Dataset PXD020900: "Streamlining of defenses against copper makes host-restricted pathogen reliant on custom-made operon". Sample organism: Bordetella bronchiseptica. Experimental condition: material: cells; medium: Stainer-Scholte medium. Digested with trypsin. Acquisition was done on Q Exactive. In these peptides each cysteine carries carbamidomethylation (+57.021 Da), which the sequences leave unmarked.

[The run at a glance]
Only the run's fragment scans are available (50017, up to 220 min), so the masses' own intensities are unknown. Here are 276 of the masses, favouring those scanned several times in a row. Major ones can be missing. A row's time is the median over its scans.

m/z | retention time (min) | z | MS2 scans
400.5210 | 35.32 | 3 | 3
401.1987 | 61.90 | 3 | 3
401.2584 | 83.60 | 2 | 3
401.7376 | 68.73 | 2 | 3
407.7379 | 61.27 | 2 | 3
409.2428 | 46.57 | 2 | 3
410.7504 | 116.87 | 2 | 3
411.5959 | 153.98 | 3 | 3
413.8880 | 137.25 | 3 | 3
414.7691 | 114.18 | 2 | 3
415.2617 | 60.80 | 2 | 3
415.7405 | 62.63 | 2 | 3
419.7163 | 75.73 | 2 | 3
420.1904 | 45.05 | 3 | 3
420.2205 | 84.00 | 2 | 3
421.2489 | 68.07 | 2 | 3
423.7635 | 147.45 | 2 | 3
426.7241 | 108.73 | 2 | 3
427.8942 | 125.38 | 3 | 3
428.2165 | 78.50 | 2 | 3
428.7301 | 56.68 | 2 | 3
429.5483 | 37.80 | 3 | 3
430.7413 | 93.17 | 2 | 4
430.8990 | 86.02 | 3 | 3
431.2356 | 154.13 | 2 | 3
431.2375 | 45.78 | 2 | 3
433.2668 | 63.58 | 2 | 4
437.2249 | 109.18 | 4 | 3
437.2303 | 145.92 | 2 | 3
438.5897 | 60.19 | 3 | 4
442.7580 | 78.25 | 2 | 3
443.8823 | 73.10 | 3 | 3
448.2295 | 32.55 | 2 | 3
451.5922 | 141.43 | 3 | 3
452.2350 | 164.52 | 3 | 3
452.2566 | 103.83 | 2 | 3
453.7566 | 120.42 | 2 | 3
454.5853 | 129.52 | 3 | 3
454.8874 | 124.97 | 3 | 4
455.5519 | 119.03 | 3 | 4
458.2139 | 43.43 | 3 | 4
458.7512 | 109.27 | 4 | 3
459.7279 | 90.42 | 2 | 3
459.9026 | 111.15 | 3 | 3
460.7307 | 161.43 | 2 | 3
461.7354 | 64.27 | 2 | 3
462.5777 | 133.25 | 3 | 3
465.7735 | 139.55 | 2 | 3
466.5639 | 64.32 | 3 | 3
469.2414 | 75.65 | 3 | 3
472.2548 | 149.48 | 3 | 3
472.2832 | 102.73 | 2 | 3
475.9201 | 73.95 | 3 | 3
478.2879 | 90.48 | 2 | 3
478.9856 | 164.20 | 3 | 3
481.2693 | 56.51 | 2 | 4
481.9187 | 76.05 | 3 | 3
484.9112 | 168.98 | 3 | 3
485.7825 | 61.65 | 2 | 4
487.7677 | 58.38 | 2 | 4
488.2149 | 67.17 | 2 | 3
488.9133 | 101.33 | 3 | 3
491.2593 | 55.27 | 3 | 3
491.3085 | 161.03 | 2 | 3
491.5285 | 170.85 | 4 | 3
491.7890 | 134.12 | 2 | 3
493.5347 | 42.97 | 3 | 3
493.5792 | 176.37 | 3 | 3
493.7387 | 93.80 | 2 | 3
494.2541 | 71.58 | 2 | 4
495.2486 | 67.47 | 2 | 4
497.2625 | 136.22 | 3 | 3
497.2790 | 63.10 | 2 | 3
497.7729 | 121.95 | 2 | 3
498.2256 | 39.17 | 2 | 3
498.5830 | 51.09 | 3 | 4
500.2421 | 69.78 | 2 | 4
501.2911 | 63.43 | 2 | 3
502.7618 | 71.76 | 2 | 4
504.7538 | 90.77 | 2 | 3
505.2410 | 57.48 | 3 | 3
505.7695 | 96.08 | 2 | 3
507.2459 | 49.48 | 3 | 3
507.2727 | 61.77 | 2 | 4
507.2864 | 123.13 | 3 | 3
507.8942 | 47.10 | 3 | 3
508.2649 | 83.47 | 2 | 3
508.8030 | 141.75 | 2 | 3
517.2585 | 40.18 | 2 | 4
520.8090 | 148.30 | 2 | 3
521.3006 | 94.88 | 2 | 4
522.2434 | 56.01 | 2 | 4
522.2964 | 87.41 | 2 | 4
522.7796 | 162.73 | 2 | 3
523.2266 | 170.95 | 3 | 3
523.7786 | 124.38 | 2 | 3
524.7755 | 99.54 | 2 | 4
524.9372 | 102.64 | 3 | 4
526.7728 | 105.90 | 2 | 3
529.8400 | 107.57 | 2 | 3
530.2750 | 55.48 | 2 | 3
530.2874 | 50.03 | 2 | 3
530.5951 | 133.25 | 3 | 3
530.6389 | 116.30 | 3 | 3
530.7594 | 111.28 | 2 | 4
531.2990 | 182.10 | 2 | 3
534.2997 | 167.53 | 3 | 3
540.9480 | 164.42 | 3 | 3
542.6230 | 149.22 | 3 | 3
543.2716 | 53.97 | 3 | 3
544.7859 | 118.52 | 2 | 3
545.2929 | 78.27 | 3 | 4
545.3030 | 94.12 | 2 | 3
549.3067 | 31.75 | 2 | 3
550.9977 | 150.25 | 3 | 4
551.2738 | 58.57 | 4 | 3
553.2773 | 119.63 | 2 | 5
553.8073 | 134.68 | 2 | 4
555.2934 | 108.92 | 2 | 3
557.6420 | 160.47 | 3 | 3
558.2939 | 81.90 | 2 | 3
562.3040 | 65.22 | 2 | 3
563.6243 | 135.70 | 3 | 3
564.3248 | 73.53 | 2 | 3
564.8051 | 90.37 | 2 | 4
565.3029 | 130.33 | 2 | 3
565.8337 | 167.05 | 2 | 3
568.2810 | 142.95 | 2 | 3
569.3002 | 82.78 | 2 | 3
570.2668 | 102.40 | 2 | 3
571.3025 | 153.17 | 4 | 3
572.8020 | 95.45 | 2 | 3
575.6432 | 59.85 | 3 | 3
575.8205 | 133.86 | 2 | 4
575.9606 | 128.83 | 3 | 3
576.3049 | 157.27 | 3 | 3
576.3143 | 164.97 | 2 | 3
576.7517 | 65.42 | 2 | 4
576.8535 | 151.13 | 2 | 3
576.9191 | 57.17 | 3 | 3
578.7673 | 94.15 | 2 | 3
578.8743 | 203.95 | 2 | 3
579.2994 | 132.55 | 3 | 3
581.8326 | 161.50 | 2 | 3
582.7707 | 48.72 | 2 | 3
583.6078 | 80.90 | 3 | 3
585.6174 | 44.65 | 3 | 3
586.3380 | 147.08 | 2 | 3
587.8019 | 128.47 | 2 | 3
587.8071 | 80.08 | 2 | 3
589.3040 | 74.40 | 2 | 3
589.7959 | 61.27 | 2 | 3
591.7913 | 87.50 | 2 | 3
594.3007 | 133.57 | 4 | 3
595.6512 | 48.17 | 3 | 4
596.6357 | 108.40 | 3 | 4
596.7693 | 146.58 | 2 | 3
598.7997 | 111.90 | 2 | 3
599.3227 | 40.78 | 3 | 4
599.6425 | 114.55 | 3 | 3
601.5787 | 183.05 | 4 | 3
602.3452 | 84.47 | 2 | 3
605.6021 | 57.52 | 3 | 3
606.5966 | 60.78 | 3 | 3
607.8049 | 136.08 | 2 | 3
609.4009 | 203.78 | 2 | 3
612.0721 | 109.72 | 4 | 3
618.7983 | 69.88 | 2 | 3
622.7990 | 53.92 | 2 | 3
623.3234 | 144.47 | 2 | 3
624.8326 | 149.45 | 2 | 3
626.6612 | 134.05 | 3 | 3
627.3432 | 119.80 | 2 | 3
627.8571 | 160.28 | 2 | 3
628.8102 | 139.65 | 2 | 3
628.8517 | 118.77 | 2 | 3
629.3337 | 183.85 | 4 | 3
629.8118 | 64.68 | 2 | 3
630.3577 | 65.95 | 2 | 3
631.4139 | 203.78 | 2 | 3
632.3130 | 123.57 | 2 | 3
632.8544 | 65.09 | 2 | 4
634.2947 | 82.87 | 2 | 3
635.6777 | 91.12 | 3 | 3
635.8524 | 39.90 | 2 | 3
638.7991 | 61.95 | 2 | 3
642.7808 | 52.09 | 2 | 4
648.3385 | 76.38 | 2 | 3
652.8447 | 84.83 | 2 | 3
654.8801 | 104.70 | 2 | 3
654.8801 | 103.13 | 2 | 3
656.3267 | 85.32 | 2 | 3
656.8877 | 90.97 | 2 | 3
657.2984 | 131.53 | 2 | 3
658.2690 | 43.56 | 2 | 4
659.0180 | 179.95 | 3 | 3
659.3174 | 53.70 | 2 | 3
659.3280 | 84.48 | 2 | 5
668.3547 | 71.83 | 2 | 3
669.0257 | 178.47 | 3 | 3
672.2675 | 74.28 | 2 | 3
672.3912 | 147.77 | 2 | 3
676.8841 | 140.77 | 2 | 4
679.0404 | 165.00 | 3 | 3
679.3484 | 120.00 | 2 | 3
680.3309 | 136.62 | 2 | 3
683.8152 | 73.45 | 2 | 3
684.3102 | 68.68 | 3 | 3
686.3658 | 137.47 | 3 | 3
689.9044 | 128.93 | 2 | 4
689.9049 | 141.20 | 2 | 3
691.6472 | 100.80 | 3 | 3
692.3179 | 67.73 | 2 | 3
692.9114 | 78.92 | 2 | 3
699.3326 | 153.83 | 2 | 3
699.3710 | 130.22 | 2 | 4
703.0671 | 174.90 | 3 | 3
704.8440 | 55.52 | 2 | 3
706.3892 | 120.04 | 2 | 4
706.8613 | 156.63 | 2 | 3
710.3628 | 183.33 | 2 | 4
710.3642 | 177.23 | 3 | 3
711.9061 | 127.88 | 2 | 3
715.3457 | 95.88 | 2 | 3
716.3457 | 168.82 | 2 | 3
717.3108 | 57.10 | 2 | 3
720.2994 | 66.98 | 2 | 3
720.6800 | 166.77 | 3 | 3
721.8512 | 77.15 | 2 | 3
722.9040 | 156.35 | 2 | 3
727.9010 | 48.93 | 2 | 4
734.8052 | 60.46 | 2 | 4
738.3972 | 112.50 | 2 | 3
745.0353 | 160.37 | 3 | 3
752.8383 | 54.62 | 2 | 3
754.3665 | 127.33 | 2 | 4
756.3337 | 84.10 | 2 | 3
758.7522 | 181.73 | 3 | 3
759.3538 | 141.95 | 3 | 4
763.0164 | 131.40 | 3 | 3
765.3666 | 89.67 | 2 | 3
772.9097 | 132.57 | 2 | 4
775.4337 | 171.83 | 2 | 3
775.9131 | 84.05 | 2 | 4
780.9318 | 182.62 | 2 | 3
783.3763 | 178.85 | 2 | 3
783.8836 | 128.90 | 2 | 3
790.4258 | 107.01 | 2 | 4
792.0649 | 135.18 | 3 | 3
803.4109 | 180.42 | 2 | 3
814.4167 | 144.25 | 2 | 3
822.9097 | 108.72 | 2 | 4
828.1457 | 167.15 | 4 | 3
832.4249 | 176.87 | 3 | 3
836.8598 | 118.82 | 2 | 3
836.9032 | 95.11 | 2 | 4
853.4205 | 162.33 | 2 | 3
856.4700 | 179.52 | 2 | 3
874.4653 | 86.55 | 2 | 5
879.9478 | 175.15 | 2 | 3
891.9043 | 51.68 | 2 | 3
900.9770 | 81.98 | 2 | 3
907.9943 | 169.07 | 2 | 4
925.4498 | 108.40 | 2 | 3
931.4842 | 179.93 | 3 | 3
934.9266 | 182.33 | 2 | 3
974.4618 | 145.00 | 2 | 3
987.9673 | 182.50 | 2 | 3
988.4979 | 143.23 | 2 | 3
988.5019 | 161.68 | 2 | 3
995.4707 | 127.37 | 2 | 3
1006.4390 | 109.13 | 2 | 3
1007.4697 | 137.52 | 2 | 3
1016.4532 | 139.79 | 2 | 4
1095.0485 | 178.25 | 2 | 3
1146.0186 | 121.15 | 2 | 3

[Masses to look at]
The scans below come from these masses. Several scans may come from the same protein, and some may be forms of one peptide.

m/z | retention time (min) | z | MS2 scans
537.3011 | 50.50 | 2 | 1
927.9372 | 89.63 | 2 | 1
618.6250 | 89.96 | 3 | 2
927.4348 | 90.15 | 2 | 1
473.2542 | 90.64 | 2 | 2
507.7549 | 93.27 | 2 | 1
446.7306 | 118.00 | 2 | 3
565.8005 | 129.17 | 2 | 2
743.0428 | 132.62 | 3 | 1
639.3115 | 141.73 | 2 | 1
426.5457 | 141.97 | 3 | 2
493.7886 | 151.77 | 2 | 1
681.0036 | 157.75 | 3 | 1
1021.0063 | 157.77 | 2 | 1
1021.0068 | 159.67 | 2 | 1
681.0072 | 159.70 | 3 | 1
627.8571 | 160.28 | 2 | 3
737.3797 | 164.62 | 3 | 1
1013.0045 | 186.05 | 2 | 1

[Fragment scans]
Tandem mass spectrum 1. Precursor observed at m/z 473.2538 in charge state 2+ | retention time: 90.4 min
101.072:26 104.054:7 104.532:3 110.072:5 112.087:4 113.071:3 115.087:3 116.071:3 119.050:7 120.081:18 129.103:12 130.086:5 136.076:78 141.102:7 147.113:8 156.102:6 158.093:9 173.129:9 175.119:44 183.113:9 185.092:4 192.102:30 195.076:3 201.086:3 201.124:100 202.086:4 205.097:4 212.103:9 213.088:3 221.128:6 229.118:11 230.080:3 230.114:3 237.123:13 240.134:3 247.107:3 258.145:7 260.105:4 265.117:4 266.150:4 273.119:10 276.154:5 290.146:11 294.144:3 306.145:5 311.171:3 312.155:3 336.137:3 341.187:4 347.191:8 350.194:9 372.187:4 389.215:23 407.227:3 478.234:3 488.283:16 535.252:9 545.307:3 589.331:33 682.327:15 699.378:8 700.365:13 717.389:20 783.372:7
Explained peaks:
101.072: immonium Q
112.087: immonium R-NH3
158.093: y1-NH3
175.119: y1
201.124: a2
212.103: QT-H2O internal
229.118: b2
230.114: QT internal
273.119: y2-NH3
290.146: y2
350.194: y6-H2O 2+
372.187: y3-NH3
389.215: y3
407.227: y7-NH3 2+
488.283: y4
589.331: y5
699.378: y6-H2O
700.365: y6-NH3
717.389: y6
Best hit: DLQTVVDR (prob. 99%)
Further peaks fit a co-eluting peptide: YTFGMAEK/2 at m/z 473.72, with y1 147.113, b2 265.117, y2 276.154, y3 347.191, y4 478.234, y5 535.252, y6 682.327, y7 783.372

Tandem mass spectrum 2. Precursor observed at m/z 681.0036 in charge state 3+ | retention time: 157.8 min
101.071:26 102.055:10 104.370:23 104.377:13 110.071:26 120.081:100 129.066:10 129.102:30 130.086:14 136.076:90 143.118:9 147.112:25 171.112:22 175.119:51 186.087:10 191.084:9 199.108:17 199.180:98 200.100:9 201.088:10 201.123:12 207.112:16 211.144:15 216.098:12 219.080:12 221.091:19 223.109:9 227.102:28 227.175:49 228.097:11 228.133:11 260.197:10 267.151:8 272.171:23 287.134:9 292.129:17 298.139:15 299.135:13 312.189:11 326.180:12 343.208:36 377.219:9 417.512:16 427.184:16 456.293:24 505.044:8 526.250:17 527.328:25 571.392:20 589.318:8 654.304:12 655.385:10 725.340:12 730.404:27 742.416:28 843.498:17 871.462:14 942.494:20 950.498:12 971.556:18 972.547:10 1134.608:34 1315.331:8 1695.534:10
Explained peaks:
101.071: a2
102.055: immonium E
129.066: b2
175.119: y1
287.134: SQA internal
298.139: APE internal
326.180: y3-NH3
343.208: y3
427.184: PEAE internal
456.293: y4
526.250: PEAEV internal
527.328: y5
654.304: b7
655.385: y6
742.416: y7
871.462: y8
942.494: y9
Best hit: GAPEAEVQAVM[Oxidation]AESQALPAR (prob. 98%)

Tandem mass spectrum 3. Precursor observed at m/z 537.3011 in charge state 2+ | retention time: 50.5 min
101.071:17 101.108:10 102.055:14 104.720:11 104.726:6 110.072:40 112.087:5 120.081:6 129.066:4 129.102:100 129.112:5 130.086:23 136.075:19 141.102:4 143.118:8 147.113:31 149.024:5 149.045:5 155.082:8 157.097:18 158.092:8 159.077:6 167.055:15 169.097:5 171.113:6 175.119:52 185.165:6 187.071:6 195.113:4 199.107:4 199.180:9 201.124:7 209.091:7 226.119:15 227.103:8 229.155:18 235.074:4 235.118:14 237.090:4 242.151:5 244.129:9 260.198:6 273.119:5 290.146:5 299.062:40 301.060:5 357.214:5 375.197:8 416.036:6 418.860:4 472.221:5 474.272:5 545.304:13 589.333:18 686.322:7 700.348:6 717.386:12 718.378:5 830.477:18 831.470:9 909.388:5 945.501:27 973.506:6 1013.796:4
Compared with scan 1, the neutral mass is about 128.09 Da heavier. Shared peaks include that scan's y1, y2, y5 and y6. Moved by the same mass: that scan's b2 to 357.214 (b3 here).
Explained peaks:
101.071: immonium Q
101.108: a1
112.087: immonium R-NH3
129.112: immonium R
158.092: y1-NH3
175.119: y1
226.119: b2-H2O
227.103: b2-NH3
244.129: b2
273.119: y2-NH3
290.146: y2
357.214: b3
589.333: y5
717.386: y6
830.477: y7
945.501: y8
Best hit: KDLQTVVDR (prob. 99%)

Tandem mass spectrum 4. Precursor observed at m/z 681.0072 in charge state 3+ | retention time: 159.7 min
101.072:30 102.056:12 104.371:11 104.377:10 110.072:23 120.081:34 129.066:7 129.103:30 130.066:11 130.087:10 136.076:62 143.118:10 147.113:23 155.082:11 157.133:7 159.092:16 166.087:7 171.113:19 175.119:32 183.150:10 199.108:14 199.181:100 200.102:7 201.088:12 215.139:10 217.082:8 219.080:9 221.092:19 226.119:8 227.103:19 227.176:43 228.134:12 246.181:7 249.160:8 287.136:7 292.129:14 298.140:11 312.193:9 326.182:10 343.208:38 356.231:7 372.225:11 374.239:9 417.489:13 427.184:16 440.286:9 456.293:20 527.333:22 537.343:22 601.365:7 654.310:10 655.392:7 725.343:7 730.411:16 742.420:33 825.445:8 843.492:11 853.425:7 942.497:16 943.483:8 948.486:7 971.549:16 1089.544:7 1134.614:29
Same precursor as scan 2, but 2 min later. Recurring here: that scan's b7, y1, y3, y4, y5, y6, y7 and y9.
Explained peaks:
101.072: a2
102.056: immonium E
129.066: b2
175.119: y1
226.119: b3
287.136: SQA internal
298.140: APE internal
326.182: y3-NH3
343.208: y3
427.184: PEAE internal
456.293: y4
527.333: y5
654.310: b7
655.392: y6
742.420: y7
942.497: y9
1089.544: y10
Best hit: GAPEAEVQAVM[Oxidation]AESQALPAR (prob. 99%)
Further peaks fit a co-eluting peptide: IIYGALEQVQVK/2 at m/z 680.90, with y1 147.113, b2 227.176, y2 246.181, y3 374.239, y5 601.365, y6 730.411, y7 843.492, y9 971.549, y10 1134.614

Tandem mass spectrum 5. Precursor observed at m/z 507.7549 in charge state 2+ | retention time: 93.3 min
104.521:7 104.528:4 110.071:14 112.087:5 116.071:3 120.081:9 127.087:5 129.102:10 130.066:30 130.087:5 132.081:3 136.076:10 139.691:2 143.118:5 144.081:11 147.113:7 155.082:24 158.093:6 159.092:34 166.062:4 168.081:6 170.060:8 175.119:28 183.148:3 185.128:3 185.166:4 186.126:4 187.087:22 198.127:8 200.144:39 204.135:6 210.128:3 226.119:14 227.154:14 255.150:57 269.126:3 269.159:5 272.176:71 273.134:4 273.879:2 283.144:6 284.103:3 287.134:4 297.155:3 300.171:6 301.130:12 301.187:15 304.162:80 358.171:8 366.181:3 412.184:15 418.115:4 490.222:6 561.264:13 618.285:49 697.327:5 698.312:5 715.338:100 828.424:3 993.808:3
Explained peaks:
112.087: immonium R-NH3
127.087: PG-CO internal
155.082: PG internal
158.093: y1-NH3
159.092: immonium W
175.119: y1
226.119: PGA internal
272.176: a2
287.134: y2-NH3
297.155: PGAA internal
300.171: b2
301.130: y6-NH3 2+
304.162: y2
358.171: y7 2+
412.184: PGAAD internal
490.222: y4
561.264: y5
618.285: y6
697.327: y7-H2O
698.312: y7-NH3
715.338: y7
828.424: y8
Best hit: WLPGAADER (prob. 99%)

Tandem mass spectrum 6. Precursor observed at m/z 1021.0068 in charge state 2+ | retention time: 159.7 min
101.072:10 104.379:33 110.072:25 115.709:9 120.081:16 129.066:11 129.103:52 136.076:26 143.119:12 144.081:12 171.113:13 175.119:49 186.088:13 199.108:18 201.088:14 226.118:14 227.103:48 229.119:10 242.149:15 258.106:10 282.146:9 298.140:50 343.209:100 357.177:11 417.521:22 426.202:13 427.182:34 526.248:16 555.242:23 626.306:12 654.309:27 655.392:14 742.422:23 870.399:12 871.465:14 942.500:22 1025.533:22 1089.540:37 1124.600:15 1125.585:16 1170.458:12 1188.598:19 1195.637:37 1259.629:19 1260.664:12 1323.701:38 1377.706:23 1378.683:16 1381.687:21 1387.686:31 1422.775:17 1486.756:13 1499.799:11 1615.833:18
The same neutral mass as scan 4, in a different charge state and at about the same time. The peaks in common include scan 4's b3, b7, y1, y3, y6, y7, y9 and y10.
Explained peaks:
101.072: a2
129.066: b2
175.119: y1
226.118: b3
298.140: APE internal
343.209: y3
357.177: EVQ internal
426.202: b5
427.182: PEAE internal
526.248: PEAEV internal
555.242: b6
654.309: b7
655.392: y6
742.422: y7
871.465: y8
942.500: y9
1025.533: y10-CH4SO
1089.540: y10
1124.600: y11-CH4SO
1188.598: y11
1195.637: y12-CH4SO
1259.629: y12
1323.701: y13-CH4SO
1387.686: y13
1422.775: y14-CH4SO
1486.756: y14
1615.833: y15
Best hit: GAPEAEVQAVM[Oxidation]AESQALPAR (prob. 99%)

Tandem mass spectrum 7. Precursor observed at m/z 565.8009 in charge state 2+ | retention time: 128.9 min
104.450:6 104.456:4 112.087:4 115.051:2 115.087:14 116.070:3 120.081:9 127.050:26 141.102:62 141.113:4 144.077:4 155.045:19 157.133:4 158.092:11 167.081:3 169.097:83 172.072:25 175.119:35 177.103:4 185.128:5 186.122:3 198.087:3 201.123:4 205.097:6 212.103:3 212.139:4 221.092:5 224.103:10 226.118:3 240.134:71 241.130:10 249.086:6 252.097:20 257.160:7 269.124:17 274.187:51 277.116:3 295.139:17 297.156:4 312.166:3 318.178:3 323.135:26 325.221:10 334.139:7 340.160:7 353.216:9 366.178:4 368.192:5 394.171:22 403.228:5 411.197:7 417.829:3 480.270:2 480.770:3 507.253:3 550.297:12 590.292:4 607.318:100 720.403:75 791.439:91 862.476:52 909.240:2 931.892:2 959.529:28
Explained peaks:
112.087: immonium R-NH3
120.081: immonium F
141.102: PA-CO internal
144.077: a2
155.045: b2-NH3
157.133: AL-CO internal
158.092: y1-NH3
169.097: PA internal
172.072: b2
175.119: y1
177.103: GF-CO internal
185.128: AL internal
205.097: GF internal
212.103: NP internal
240.134: PAA internal
241.130: a3
252.097: b3-NH3
257.160: y2-NH3
269.124: b3
274.187: y2
277.116: FE internal
312.166: a4
318.178: LGF internal
323.135: b4-NH3
334.139: GFE internal
340.160: b4
353.216: PAAL internal
394.171: b5-NH3
403.228: y3
411.197: b5
480.270: y9 2+
507.253: b6-NH3
550.297: y4
590.292: y5-NH3
607.318: y5
720.403: y6
791.439: y7
862.476: y8
959.529: y9
Best hit: GNPAALGFEVR (prob. 99%)

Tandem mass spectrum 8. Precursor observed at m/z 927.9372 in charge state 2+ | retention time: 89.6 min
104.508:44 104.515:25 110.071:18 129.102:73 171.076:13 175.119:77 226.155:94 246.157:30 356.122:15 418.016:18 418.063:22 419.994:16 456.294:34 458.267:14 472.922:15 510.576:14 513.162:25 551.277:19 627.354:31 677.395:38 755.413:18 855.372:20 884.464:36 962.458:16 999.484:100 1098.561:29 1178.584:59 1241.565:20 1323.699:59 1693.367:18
Explained peaks:
175.119: y1
226.155: PK internal
246.157: y2
456.294: y4
513.162: b6-H2O
627.354: y6
755.413: y7
855.372: b9
884.464: y8
999.484: y9
1098.561: y10
1323.699: y12
Best hit: GGGDDEPKVDEQGNPLAR selected as M+1 (prob. 99%)

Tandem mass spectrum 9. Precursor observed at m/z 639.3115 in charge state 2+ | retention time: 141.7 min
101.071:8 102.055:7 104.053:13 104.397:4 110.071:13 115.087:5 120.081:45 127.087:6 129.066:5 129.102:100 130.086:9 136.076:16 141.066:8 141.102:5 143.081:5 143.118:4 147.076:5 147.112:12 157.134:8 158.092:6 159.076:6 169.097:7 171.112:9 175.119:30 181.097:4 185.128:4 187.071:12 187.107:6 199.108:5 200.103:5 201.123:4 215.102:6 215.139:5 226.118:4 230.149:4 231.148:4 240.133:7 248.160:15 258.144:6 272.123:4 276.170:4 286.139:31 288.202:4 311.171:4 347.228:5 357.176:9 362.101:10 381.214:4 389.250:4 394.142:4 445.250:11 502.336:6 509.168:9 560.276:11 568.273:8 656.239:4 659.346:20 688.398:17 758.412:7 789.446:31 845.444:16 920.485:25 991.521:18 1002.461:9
Explained peaks:
104.053: immonium M
120.081: immonium F
129.102: y1-H2O
130.086: y1-NH3
147.112: y1
230.149: y2-H2O
248.160: y2
276.170: b2
347.228: y3
1002.461: y8
Best hit: FKDDMFFVTK (prob. 90%)
Further peaks fit a co-eluting peptide: ADVAMTGEITLR/2 at m/z 638.83, with y1 175.119, b2 187.071, b3 286.139, y2 288.202, b4 357.176, y3 389.250, y4 502.336, y6 688.398, y7 789.446, y8 920.485, y9 991.521

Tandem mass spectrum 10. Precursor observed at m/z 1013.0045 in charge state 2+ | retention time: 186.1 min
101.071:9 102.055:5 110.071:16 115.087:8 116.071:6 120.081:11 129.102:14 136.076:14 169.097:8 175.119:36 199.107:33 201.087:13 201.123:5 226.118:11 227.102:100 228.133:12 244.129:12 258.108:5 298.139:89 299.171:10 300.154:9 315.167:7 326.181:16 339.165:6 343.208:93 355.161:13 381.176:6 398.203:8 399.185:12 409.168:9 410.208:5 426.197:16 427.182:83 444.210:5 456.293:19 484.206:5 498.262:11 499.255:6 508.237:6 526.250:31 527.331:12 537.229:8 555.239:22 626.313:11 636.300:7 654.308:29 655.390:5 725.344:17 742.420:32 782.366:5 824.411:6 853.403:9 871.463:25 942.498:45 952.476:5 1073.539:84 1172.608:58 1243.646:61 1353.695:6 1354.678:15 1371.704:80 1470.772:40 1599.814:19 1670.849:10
Compared with scan 2, the neutral mass is about 15.99 Da lighter. The peaks in common include that scan's y1, y3, y4, y5, y6, y7, y8 and y9.
Explained peaks:
101.071: a2
102.055: immonium E
169.097: AP internal
175.119: y1
199.107: PE-CO internal
201.087: EA internal
226.118: b3
227.102: PE internal
228.133: VQ internal
298.139: APE internal
299.171: VQA internal
300.154: AEV internal
326.181: y3-NH3
343.208: y3
355.161: b4
398.203: a5
426.197: b5
427.182: PEAE internal
456.293: y4
526.250: PEAEV internal
527.331: y5
537.229: b6-H2O
555.239: b6
626.313: a7
636.300: b7-H2O
654.308: b7
655.390: y6
742.420: y7
782.366: b8
853.403: b9
871.463: y8
942.498: y9
952.476: b10
1073.539: y10
1172.608: y11
1243.646: y12
1353.695: y13-H2O
1354.678: y13-NH3
1371.704: y13
1470.772: y14
1599.814: y15
1670.849: y16
Best hit: GAPEAEVQAVMAESQALPAR (prob. 99%)

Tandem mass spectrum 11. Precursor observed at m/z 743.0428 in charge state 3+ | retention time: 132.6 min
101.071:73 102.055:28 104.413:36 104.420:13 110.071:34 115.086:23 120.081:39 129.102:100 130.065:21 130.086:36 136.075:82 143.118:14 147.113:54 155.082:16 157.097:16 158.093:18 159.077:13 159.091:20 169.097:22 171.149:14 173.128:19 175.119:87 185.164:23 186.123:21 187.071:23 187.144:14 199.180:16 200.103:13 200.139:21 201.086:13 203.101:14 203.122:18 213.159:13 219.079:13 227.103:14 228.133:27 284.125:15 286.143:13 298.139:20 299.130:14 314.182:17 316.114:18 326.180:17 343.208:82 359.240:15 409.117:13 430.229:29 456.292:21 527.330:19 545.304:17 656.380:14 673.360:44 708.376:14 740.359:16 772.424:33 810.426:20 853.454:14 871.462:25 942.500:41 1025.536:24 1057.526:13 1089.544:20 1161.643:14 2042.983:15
Explained peaks:
101.071: immonium Q
102.055: immonium E
158.093: y1-NH3
169.097: b2-NH3
175.119: y1
186.123: b2
298.139: APE internal
314.182: b4
326.180: y3-NH3
343.208: y3
456.292: y4
527.330: y5
740.359: b8
853.454: y8-H2O
871.462: y8
942.500: y9
1025.536: y10-CH4SO
1089.544: y10
Best hit: GKGAPEAEVQAVM[Oxidation]AESQALPAR selected as M+1 (prob. 85%)

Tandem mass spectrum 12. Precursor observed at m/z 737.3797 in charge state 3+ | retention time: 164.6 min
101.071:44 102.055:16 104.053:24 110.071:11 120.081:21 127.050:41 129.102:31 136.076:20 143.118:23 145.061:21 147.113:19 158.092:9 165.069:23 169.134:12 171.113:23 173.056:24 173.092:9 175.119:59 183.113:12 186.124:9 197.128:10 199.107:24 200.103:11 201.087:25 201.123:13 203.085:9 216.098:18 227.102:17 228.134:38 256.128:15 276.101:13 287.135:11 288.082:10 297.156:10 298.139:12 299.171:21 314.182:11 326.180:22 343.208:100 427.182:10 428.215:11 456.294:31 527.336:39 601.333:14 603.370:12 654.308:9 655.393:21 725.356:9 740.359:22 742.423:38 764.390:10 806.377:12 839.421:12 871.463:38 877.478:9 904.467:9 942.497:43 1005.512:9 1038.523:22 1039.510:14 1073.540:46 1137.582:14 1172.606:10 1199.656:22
Against scan 10, this peptide measures about 185.12 Da heavier. Recurring here: that scan's y4, y5, y6, y7, y8, y9, y10 and y11. Moved by the same mass: that scan's b6 to 740.359 (b8 here), b7 to 839.421 (b9 here), b9 to 1038.523 (b11 here), b10 to 1137.582 (b12 here).
Explained peaks:
101.071: immonium Q
102.055: immonium E
104.053: immonium M
143.118: AV-CO internal
158.092: y1-NH3
171.113: AV internal
173.092: EA-CO internal
175.119: y1
186.124: b2
199.107: PE-CO internal
200.103: QA internal
201.087: EA internal
203.085: MA internal
216.098: SQ internal
227.102: PE internal
228.134: VQ internal
287.135: SQA internal
297.156: b4-NH3
298.139: APE internal
299.171: VQA internal
314.182: b4
326.180: y3-NH3
343.208: y3
427.182: PEAE internal
428.215: AEVQ internal
456.294: y4
527.336: y5
654.308: PEAEVQ internal
655.393: y6
740.359: b8
742.423: y7
839.421: b9
871.463: y8
942.497: y9
1038.523: b11
1073.540: y10
1137.582: b12
1172.606: y11
Best hit: GKGAPEAEVQAVMAESQALPAR (prob. 99%)

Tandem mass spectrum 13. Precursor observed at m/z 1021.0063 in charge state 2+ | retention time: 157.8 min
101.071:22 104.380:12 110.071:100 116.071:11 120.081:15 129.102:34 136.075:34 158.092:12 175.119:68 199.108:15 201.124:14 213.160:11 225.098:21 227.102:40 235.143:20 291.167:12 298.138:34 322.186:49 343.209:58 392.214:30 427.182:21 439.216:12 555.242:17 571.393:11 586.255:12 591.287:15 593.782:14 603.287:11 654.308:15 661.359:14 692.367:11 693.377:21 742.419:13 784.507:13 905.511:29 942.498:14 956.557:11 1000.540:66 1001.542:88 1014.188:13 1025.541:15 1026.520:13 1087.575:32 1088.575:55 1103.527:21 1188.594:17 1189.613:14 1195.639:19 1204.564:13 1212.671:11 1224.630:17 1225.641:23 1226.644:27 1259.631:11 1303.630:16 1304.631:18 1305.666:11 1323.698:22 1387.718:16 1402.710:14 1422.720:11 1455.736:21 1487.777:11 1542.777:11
Same precursor as scan 6, but 2 min earlier. Shared peaks include scan 6's b6, b7, y1, y3, y7, y9, y11 and y12.
Explained peaks:
101.071: a2
158.092: y1-NH3
175.119: y1
343.209: y3
555.242: b6
654.308: b7
742.419: y7
942.498: y9
1025.541: y10-CH4SO
1188.594: y11
1195.639: y12-CH4SO
1259.631: y12
1323.698: y13-CH4SO
1387.718: y13
Best hit: GAPEAEVQAVM[Oxidation]AESQALPAR (prob. 90%)

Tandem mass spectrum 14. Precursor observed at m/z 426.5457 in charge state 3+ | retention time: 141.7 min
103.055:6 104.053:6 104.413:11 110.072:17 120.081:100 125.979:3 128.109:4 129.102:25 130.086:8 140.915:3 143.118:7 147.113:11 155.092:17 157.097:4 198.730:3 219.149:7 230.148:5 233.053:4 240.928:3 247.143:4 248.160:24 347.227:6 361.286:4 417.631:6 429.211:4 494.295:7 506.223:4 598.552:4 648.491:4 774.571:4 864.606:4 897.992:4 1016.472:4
Same neutral mass as scan 9, at another charge and at about the same time. Shared peaks include scan 9's y1, y2 and y3.
Explained peaks:
104.053: immonium M
120.081: immonium F
129.102: y1-H2O
130.086: y1-NH3
147.113: y1
219.149: FV-CO internal
230.148: y2-H2O
247.143: FV internal
248.160: y2
347.227: y3
494.295: y4
506.223: b4
Best hit: FKDDMFFVTK (prob. 99%)

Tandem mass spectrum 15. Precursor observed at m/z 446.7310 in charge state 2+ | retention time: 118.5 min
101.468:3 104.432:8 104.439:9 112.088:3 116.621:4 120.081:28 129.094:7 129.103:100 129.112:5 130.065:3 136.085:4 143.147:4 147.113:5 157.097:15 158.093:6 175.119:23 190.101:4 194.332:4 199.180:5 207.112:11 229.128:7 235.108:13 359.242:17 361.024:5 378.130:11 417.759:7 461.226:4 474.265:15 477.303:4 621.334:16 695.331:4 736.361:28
Explained peaks:
112.088: immonium R-NH3
120.081: immonium F
129.103: a2
129.112: immonium R
157.097: b2
158.093: y1-NH3
175.119: y1
229.128: y2-NH3
359.242: y3
378.130: DFD internal
474.265: y4
621.334: y5
736.361: y6
Best hit: GVDFDIAR (prob. 99%)

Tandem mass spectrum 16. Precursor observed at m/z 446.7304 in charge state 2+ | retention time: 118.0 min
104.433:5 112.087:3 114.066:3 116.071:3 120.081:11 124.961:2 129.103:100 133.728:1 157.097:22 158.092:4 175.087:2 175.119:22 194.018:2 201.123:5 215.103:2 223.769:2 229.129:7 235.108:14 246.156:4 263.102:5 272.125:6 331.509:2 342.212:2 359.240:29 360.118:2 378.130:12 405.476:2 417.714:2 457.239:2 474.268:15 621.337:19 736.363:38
The same precursor as scan 15. Recurring here: that scan's b2, y1, y3, y4, y5 and y6.
Explained peaks:
112.087: immonium R-NH3
120.081: immonium F
129.103: a2
157.097: b2
158.092: y1-NH3
175.119: y1
215.103: VD internal
229.129: y2-NH3
235.108: DF-CO internal
246.156: y2
263.102: DF internal
272.125: b3
342.212: y3-NH3
359.240: y3
378.130: DFD internal
457.239: y4-NH3
474.268: y4
621.337: y5
736.363: y6
Best hit: GVDFDIAR (prob. 99%)

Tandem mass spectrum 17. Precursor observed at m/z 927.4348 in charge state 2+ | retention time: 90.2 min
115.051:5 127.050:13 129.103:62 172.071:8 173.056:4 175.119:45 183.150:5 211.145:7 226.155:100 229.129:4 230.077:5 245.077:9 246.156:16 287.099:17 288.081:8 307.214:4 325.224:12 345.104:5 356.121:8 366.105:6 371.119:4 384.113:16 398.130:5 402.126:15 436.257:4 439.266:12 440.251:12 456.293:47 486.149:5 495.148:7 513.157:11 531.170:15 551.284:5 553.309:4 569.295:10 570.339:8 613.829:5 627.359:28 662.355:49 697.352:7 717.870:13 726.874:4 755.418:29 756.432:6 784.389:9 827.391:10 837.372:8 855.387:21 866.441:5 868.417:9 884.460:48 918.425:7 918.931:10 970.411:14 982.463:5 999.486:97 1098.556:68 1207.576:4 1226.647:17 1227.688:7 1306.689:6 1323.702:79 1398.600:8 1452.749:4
Explained peaks:
115.051: b2
172.071: b3
173.056: GD internal
175.119: y1
183.150: PL-CO internal
211.145: PL internal
226.155: PK internal
229.129: y2-NH3
230.077: GGD internal
245.077: DE internal
246.156: y2
287.099: b4
288.081: GDD internal
325.224: PKV internal
345.104: GGDD internal
384.113: b5-H2O
402.126: b5
439.266: y4-NH3
440.251: PKVD internal
456.293: y4
513.157: b6-H2O
531.170: b6
553.309: y5-NH3
569.295: PKVDE internal
570.339: y5
613.829: y11 2+
627.359: y6
662.355: y12 2+
697.352: PKVDEQ internal
717.870: y13-H2O 2+
726.874: y13 2+
755.418: y7
784.389: y14 2+
827.391: a9
837.372: b9-H2O
855.387: b9
866.441: y8-H2O
884.460: y8
918.425: prec-H2O 2+
918.931: prec-NH3 2+
970.411: b10
982.463: y9-NH3
999.486: y9
1098.556: y10
1226.647: y11
1323.702: y12
1452.749: y13
Best hit: GGGDDEPKVDEQGNPLAR (prob. 99%)

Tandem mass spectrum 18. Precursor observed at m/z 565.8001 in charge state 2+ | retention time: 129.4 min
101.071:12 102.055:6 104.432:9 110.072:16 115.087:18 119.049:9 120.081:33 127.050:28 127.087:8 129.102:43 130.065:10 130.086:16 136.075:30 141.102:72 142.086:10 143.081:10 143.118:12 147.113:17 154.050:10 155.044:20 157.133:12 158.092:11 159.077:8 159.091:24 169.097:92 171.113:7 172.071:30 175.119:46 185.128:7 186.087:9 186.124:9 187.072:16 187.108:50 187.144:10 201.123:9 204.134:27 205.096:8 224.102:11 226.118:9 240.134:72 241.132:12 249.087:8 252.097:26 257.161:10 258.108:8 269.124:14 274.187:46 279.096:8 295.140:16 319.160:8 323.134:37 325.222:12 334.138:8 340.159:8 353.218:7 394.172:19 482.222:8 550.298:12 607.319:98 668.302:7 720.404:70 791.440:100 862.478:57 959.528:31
Same precursor as scan 7. Recurring here: scan 7's y1, y2, y4, y5, y6, y7, y8 and y9.
Explained peaks:
102.055: immonium E
115.087: AA-CO internal
120.081: immonium F
141.102: PA-CO internal
143.081: AA internal
143.118: LG-CO internal
155.044: b2-NH3
157.133: AL-CO internal
158.092: y1-NH3
169.097: PA internal
171.113: LG internal
172.071: b2
175.119: y1
185.128: AL internal
205.096: GF internal
240.134: PAA internal
241.132: a3
252.097: b3-NH3
257.161: y2-NH3
269.124: b3
274.187: y2
323.134: b4-NH3
334.138: GFE internal
340.159: b4
353.218: PAAL internal
394.172: b5-NH3
550.298: y4
607.319: y5
720.404: y6
791.440: y7
862.478: y8
959.528: y9
Best hit: GNPAALGFEVR (prob. 99%)

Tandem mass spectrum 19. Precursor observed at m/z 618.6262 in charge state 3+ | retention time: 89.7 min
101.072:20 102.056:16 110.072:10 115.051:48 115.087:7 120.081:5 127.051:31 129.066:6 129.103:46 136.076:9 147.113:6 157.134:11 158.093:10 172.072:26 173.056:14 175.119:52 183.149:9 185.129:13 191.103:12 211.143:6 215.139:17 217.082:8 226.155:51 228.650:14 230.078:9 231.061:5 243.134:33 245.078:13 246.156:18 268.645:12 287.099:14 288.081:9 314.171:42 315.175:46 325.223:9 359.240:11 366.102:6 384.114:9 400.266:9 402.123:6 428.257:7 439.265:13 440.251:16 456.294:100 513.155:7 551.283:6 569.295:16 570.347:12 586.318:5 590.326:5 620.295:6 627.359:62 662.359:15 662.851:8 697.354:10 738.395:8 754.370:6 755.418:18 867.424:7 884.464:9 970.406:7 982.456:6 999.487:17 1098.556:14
Same neutral mass as scan 17, in a different charge state and at about the same time. The peaks in common include that scan's y2, y4, y6, y7, y8, y9, y10 and y12 2+.
Explained peaks:
101.072: immonium Q
102.056: immonium E
115.051: b2
157.134: LA-CO internal
158.093: y1-NH3
172.072: b3
173.056: GD internal
175.119: y1
183.149: PL-CO internal
185.129: LA internal
211.143: PL internal
217.082: DE-CO internal
226.155: PK internal
228.650: y4 2+
230.078: GGD internal
231.061: DD internal
245.078: DE internal
246.156: y2
287.099: b4
288.081: GDD internal
325.223: PKV internal
359.240: y3
384.114: b5-H2O
402.123: b5
439.265: y4-NH3
440.251: PKVD internal
456.294: y4
513.155: b6-H2O
569.295: PKVDE internal
627.359: y6
662.359: y12 2+
697.354: PKVDEQ internal
738.395: y7-NH3
755.418: y7
884.464: y8
970.406: b10
982.456: y9-NH3
999.487: y9
1098.556: y10
Best hit: GGGDDEPKVDEQGNPLAR (prob. 99%)

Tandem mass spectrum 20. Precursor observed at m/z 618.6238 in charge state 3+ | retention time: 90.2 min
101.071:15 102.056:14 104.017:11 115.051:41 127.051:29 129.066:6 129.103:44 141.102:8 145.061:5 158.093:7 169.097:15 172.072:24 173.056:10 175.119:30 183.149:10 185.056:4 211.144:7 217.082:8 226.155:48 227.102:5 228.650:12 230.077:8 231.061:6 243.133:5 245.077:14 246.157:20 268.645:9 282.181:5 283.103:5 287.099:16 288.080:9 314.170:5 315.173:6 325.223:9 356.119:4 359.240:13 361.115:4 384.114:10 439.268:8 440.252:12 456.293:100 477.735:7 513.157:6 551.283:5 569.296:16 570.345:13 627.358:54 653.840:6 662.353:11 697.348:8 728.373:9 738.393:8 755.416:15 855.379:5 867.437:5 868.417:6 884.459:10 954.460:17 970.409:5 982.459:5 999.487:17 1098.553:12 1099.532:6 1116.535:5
The same neutral mass as scan 17, at another charge and at about the same time. Shared peaks include that scan's y2, y4, y6, y7, y8, y9, y10 and y12 2+.
Explained peaks:
101.071: immonium Q
102.056: immonium E
115.051: b2
145.061: GD-CO internal
158.093: y1-NH3
172.072: b3
173.056: GD internal
175.119: y1
183.149: PL-CO internal
211.144: PL internal
217.082: DE-CO internal
226.155: PK internal
227.102: EP internal
228.650: y4 2+
230.077: GGD internal
231.061: DD internal
245.077: DE internal
246.157: y2
282.181: PLA internal
287.099: b4
288.080: GDD internal
325.223: PKV internal
359.240: y3
384.114: b5-H2O
439.268: y4-NH3
440.252: PKVD internal
456.293: y4
513.157: b6-H2O
569.296: PKVDE internal
627.358: y6
653.840: y12-NH3 2+
662.353: y12 2+
697.348: PKVDEQ internal
738.393: y7-NH3
755.416: y7
855.379: b9
867.437: y8-NH3
884.459: y8
970.409: b10
982.459: y9-NH3
999.487: y9
1098.553: y10
Best hit: GGGDDEPKVDEQGNPLAR (prob. 99%)

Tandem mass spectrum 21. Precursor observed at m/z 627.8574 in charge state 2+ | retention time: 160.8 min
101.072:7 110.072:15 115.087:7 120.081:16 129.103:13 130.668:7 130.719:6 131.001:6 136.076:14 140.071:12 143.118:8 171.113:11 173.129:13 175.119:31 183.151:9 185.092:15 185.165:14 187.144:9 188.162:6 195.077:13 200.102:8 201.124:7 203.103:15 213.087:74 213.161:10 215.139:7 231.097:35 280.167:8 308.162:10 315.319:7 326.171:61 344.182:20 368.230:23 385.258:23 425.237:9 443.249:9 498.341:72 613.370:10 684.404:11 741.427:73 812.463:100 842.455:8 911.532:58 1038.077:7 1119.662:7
Explained peaks:
143.118: VA-CO internal
171.113: VA internal
175.119: y1
185.165: IV-CO internal
187.144: TI-CO internal
200.102: AGA internal
203.103: a2
213.087: b2-H2O
213.161: IV internal
215.139: TI internal
231.097: b2
326.171: b3-H2O
344.182: b3
368.230: y3-NH3
385.258: y3
425.237: b4-H2O
443.249: b4
498.341: y4
613.370: y5
684.404: y6
741.427: y7
812.463: y8
911.532: y9
Best hit: ETIVAGADLPLR (prob. 99%)

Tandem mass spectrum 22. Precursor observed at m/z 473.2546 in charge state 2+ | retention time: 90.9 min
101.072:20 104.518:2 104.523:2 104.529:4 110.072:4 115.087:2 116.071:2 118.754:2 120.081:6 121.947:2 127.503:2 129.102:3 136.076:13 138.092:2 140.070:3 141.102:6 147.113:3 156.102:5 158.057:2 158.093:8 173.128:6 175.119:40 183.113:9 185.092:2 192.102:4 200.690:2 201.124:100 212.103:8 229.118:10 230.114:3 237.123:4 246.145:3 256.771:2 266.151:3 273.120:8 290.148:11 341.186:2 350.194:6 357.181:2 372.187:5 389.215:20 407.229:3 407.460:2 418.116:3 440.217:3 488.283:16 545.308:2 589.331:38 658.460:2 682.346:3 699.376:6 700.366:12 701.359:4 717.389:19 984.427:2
Same precursor as scan 1. The peaks in common include that scan's b2, y1, y2, y3, y4, y5 and y6.
Explained peaks:
101.072: immonium Q
158.093: y1-NH3
175.119: y1
201.124: a2
212.103: QT-H2O internal
229.118: b2
230.114: QT internal
273.120: y2-NH3
290.148: y2
350.194: y6-H2O 2+
357.181: b3
372.187: y3-NH3
389.215: y3
407.229: y7-NH3 2+
440.217: b4-H2O
488.283: y4
589.331: y5
699.376: y6-H2O
700.366: y6-NH3
717.389: y6
Best hit: DLQTVVDR (prob. 99%)

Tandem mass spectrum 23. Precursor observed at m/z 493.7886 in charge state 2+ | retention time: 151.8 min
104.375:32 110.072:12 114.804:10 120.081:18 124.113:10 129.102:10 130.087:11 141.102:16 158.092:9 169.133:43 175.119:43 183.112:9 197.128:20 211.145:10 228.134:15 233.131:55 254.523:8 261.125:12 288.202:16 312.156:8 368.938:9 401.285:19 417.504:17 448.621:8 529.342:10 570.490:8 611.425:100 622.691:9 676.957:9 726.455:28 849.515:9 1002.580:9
Explained peaks:
158.092: y1-NH3
175.119: y1
197.128: b2-CH4SO
211.145: PI internal
233.131: a2
261.125: b2
288.202: y2
312.156: b3-CH4SO
401.285: y3
611.425: y5
726.455: y6
Best hit: M[Oxidation]LDPILLR (prob. 99%)

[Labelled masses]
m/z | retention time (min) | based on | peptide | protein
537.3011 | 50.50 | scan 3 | KDLQTVVDR | serS
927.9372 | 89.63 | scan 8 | GGGDDEPKVDEQGNPLAR selected as M+1 | serS
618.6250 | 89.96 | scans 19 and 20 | GGGDDEPKVDEQGNPLAR | serS
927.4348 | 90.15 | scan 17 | GGGDDEPKVDEQGNPLAR | serS
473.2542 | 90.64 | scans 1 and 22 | DLQTVVDR | serS
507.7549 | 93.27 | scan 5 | WLPGAADER | serS
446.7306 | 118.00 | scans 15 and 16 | GVDFDIAR | serS
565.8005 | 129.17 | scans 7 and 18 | GNPAALGFEVR | serS
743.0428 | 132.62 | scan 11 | GKGAPEAEVQAVM[Oxidation]AESQALPAR selected as M+1 | serS
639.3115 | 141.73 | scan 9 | FKDDMFFVTK | serS
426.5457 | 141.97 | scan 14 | FKDDMFFVTK | serS
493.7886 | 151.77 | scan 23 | M[Oxidation]LDPILLR | serS
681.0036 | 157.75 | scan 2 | GAPEAEVQAVM[Oxidation]AESQALPAR | serS
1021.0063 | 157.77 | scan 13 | GAPEAEVQAVM[Oxidation]AESQALPAR | serS
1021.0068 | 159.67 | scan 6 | GAPEAEVQAVM[Oxidation]AESQALPAR | serS
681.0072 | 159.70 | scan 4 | GAPEAEVQAVM[Oxidation]AESQALPAR | serS
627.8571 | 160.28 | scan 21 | ETIVAGADLPLR | serS
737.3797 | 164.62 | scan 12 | GKGAPEAEVQAVMAESQALPAR | serS
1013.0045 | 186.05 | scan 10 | GAPEAEVQAVMAESQALPAR | serS

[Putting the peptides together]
- Scans 1, 2, 3, 4, 5, 6, 7, 8, 9, 10, 11, 12, 13, 14, 15, 16, 17, 18, 19, 20, 21, 22 and 23: 11 peptides of Serine--tRNA ligase (serS, Q7WCM7). These scans cover residues 1-17, 22-29, 63-84, 129-148, 223-250 and 269-280 of its 451 residues.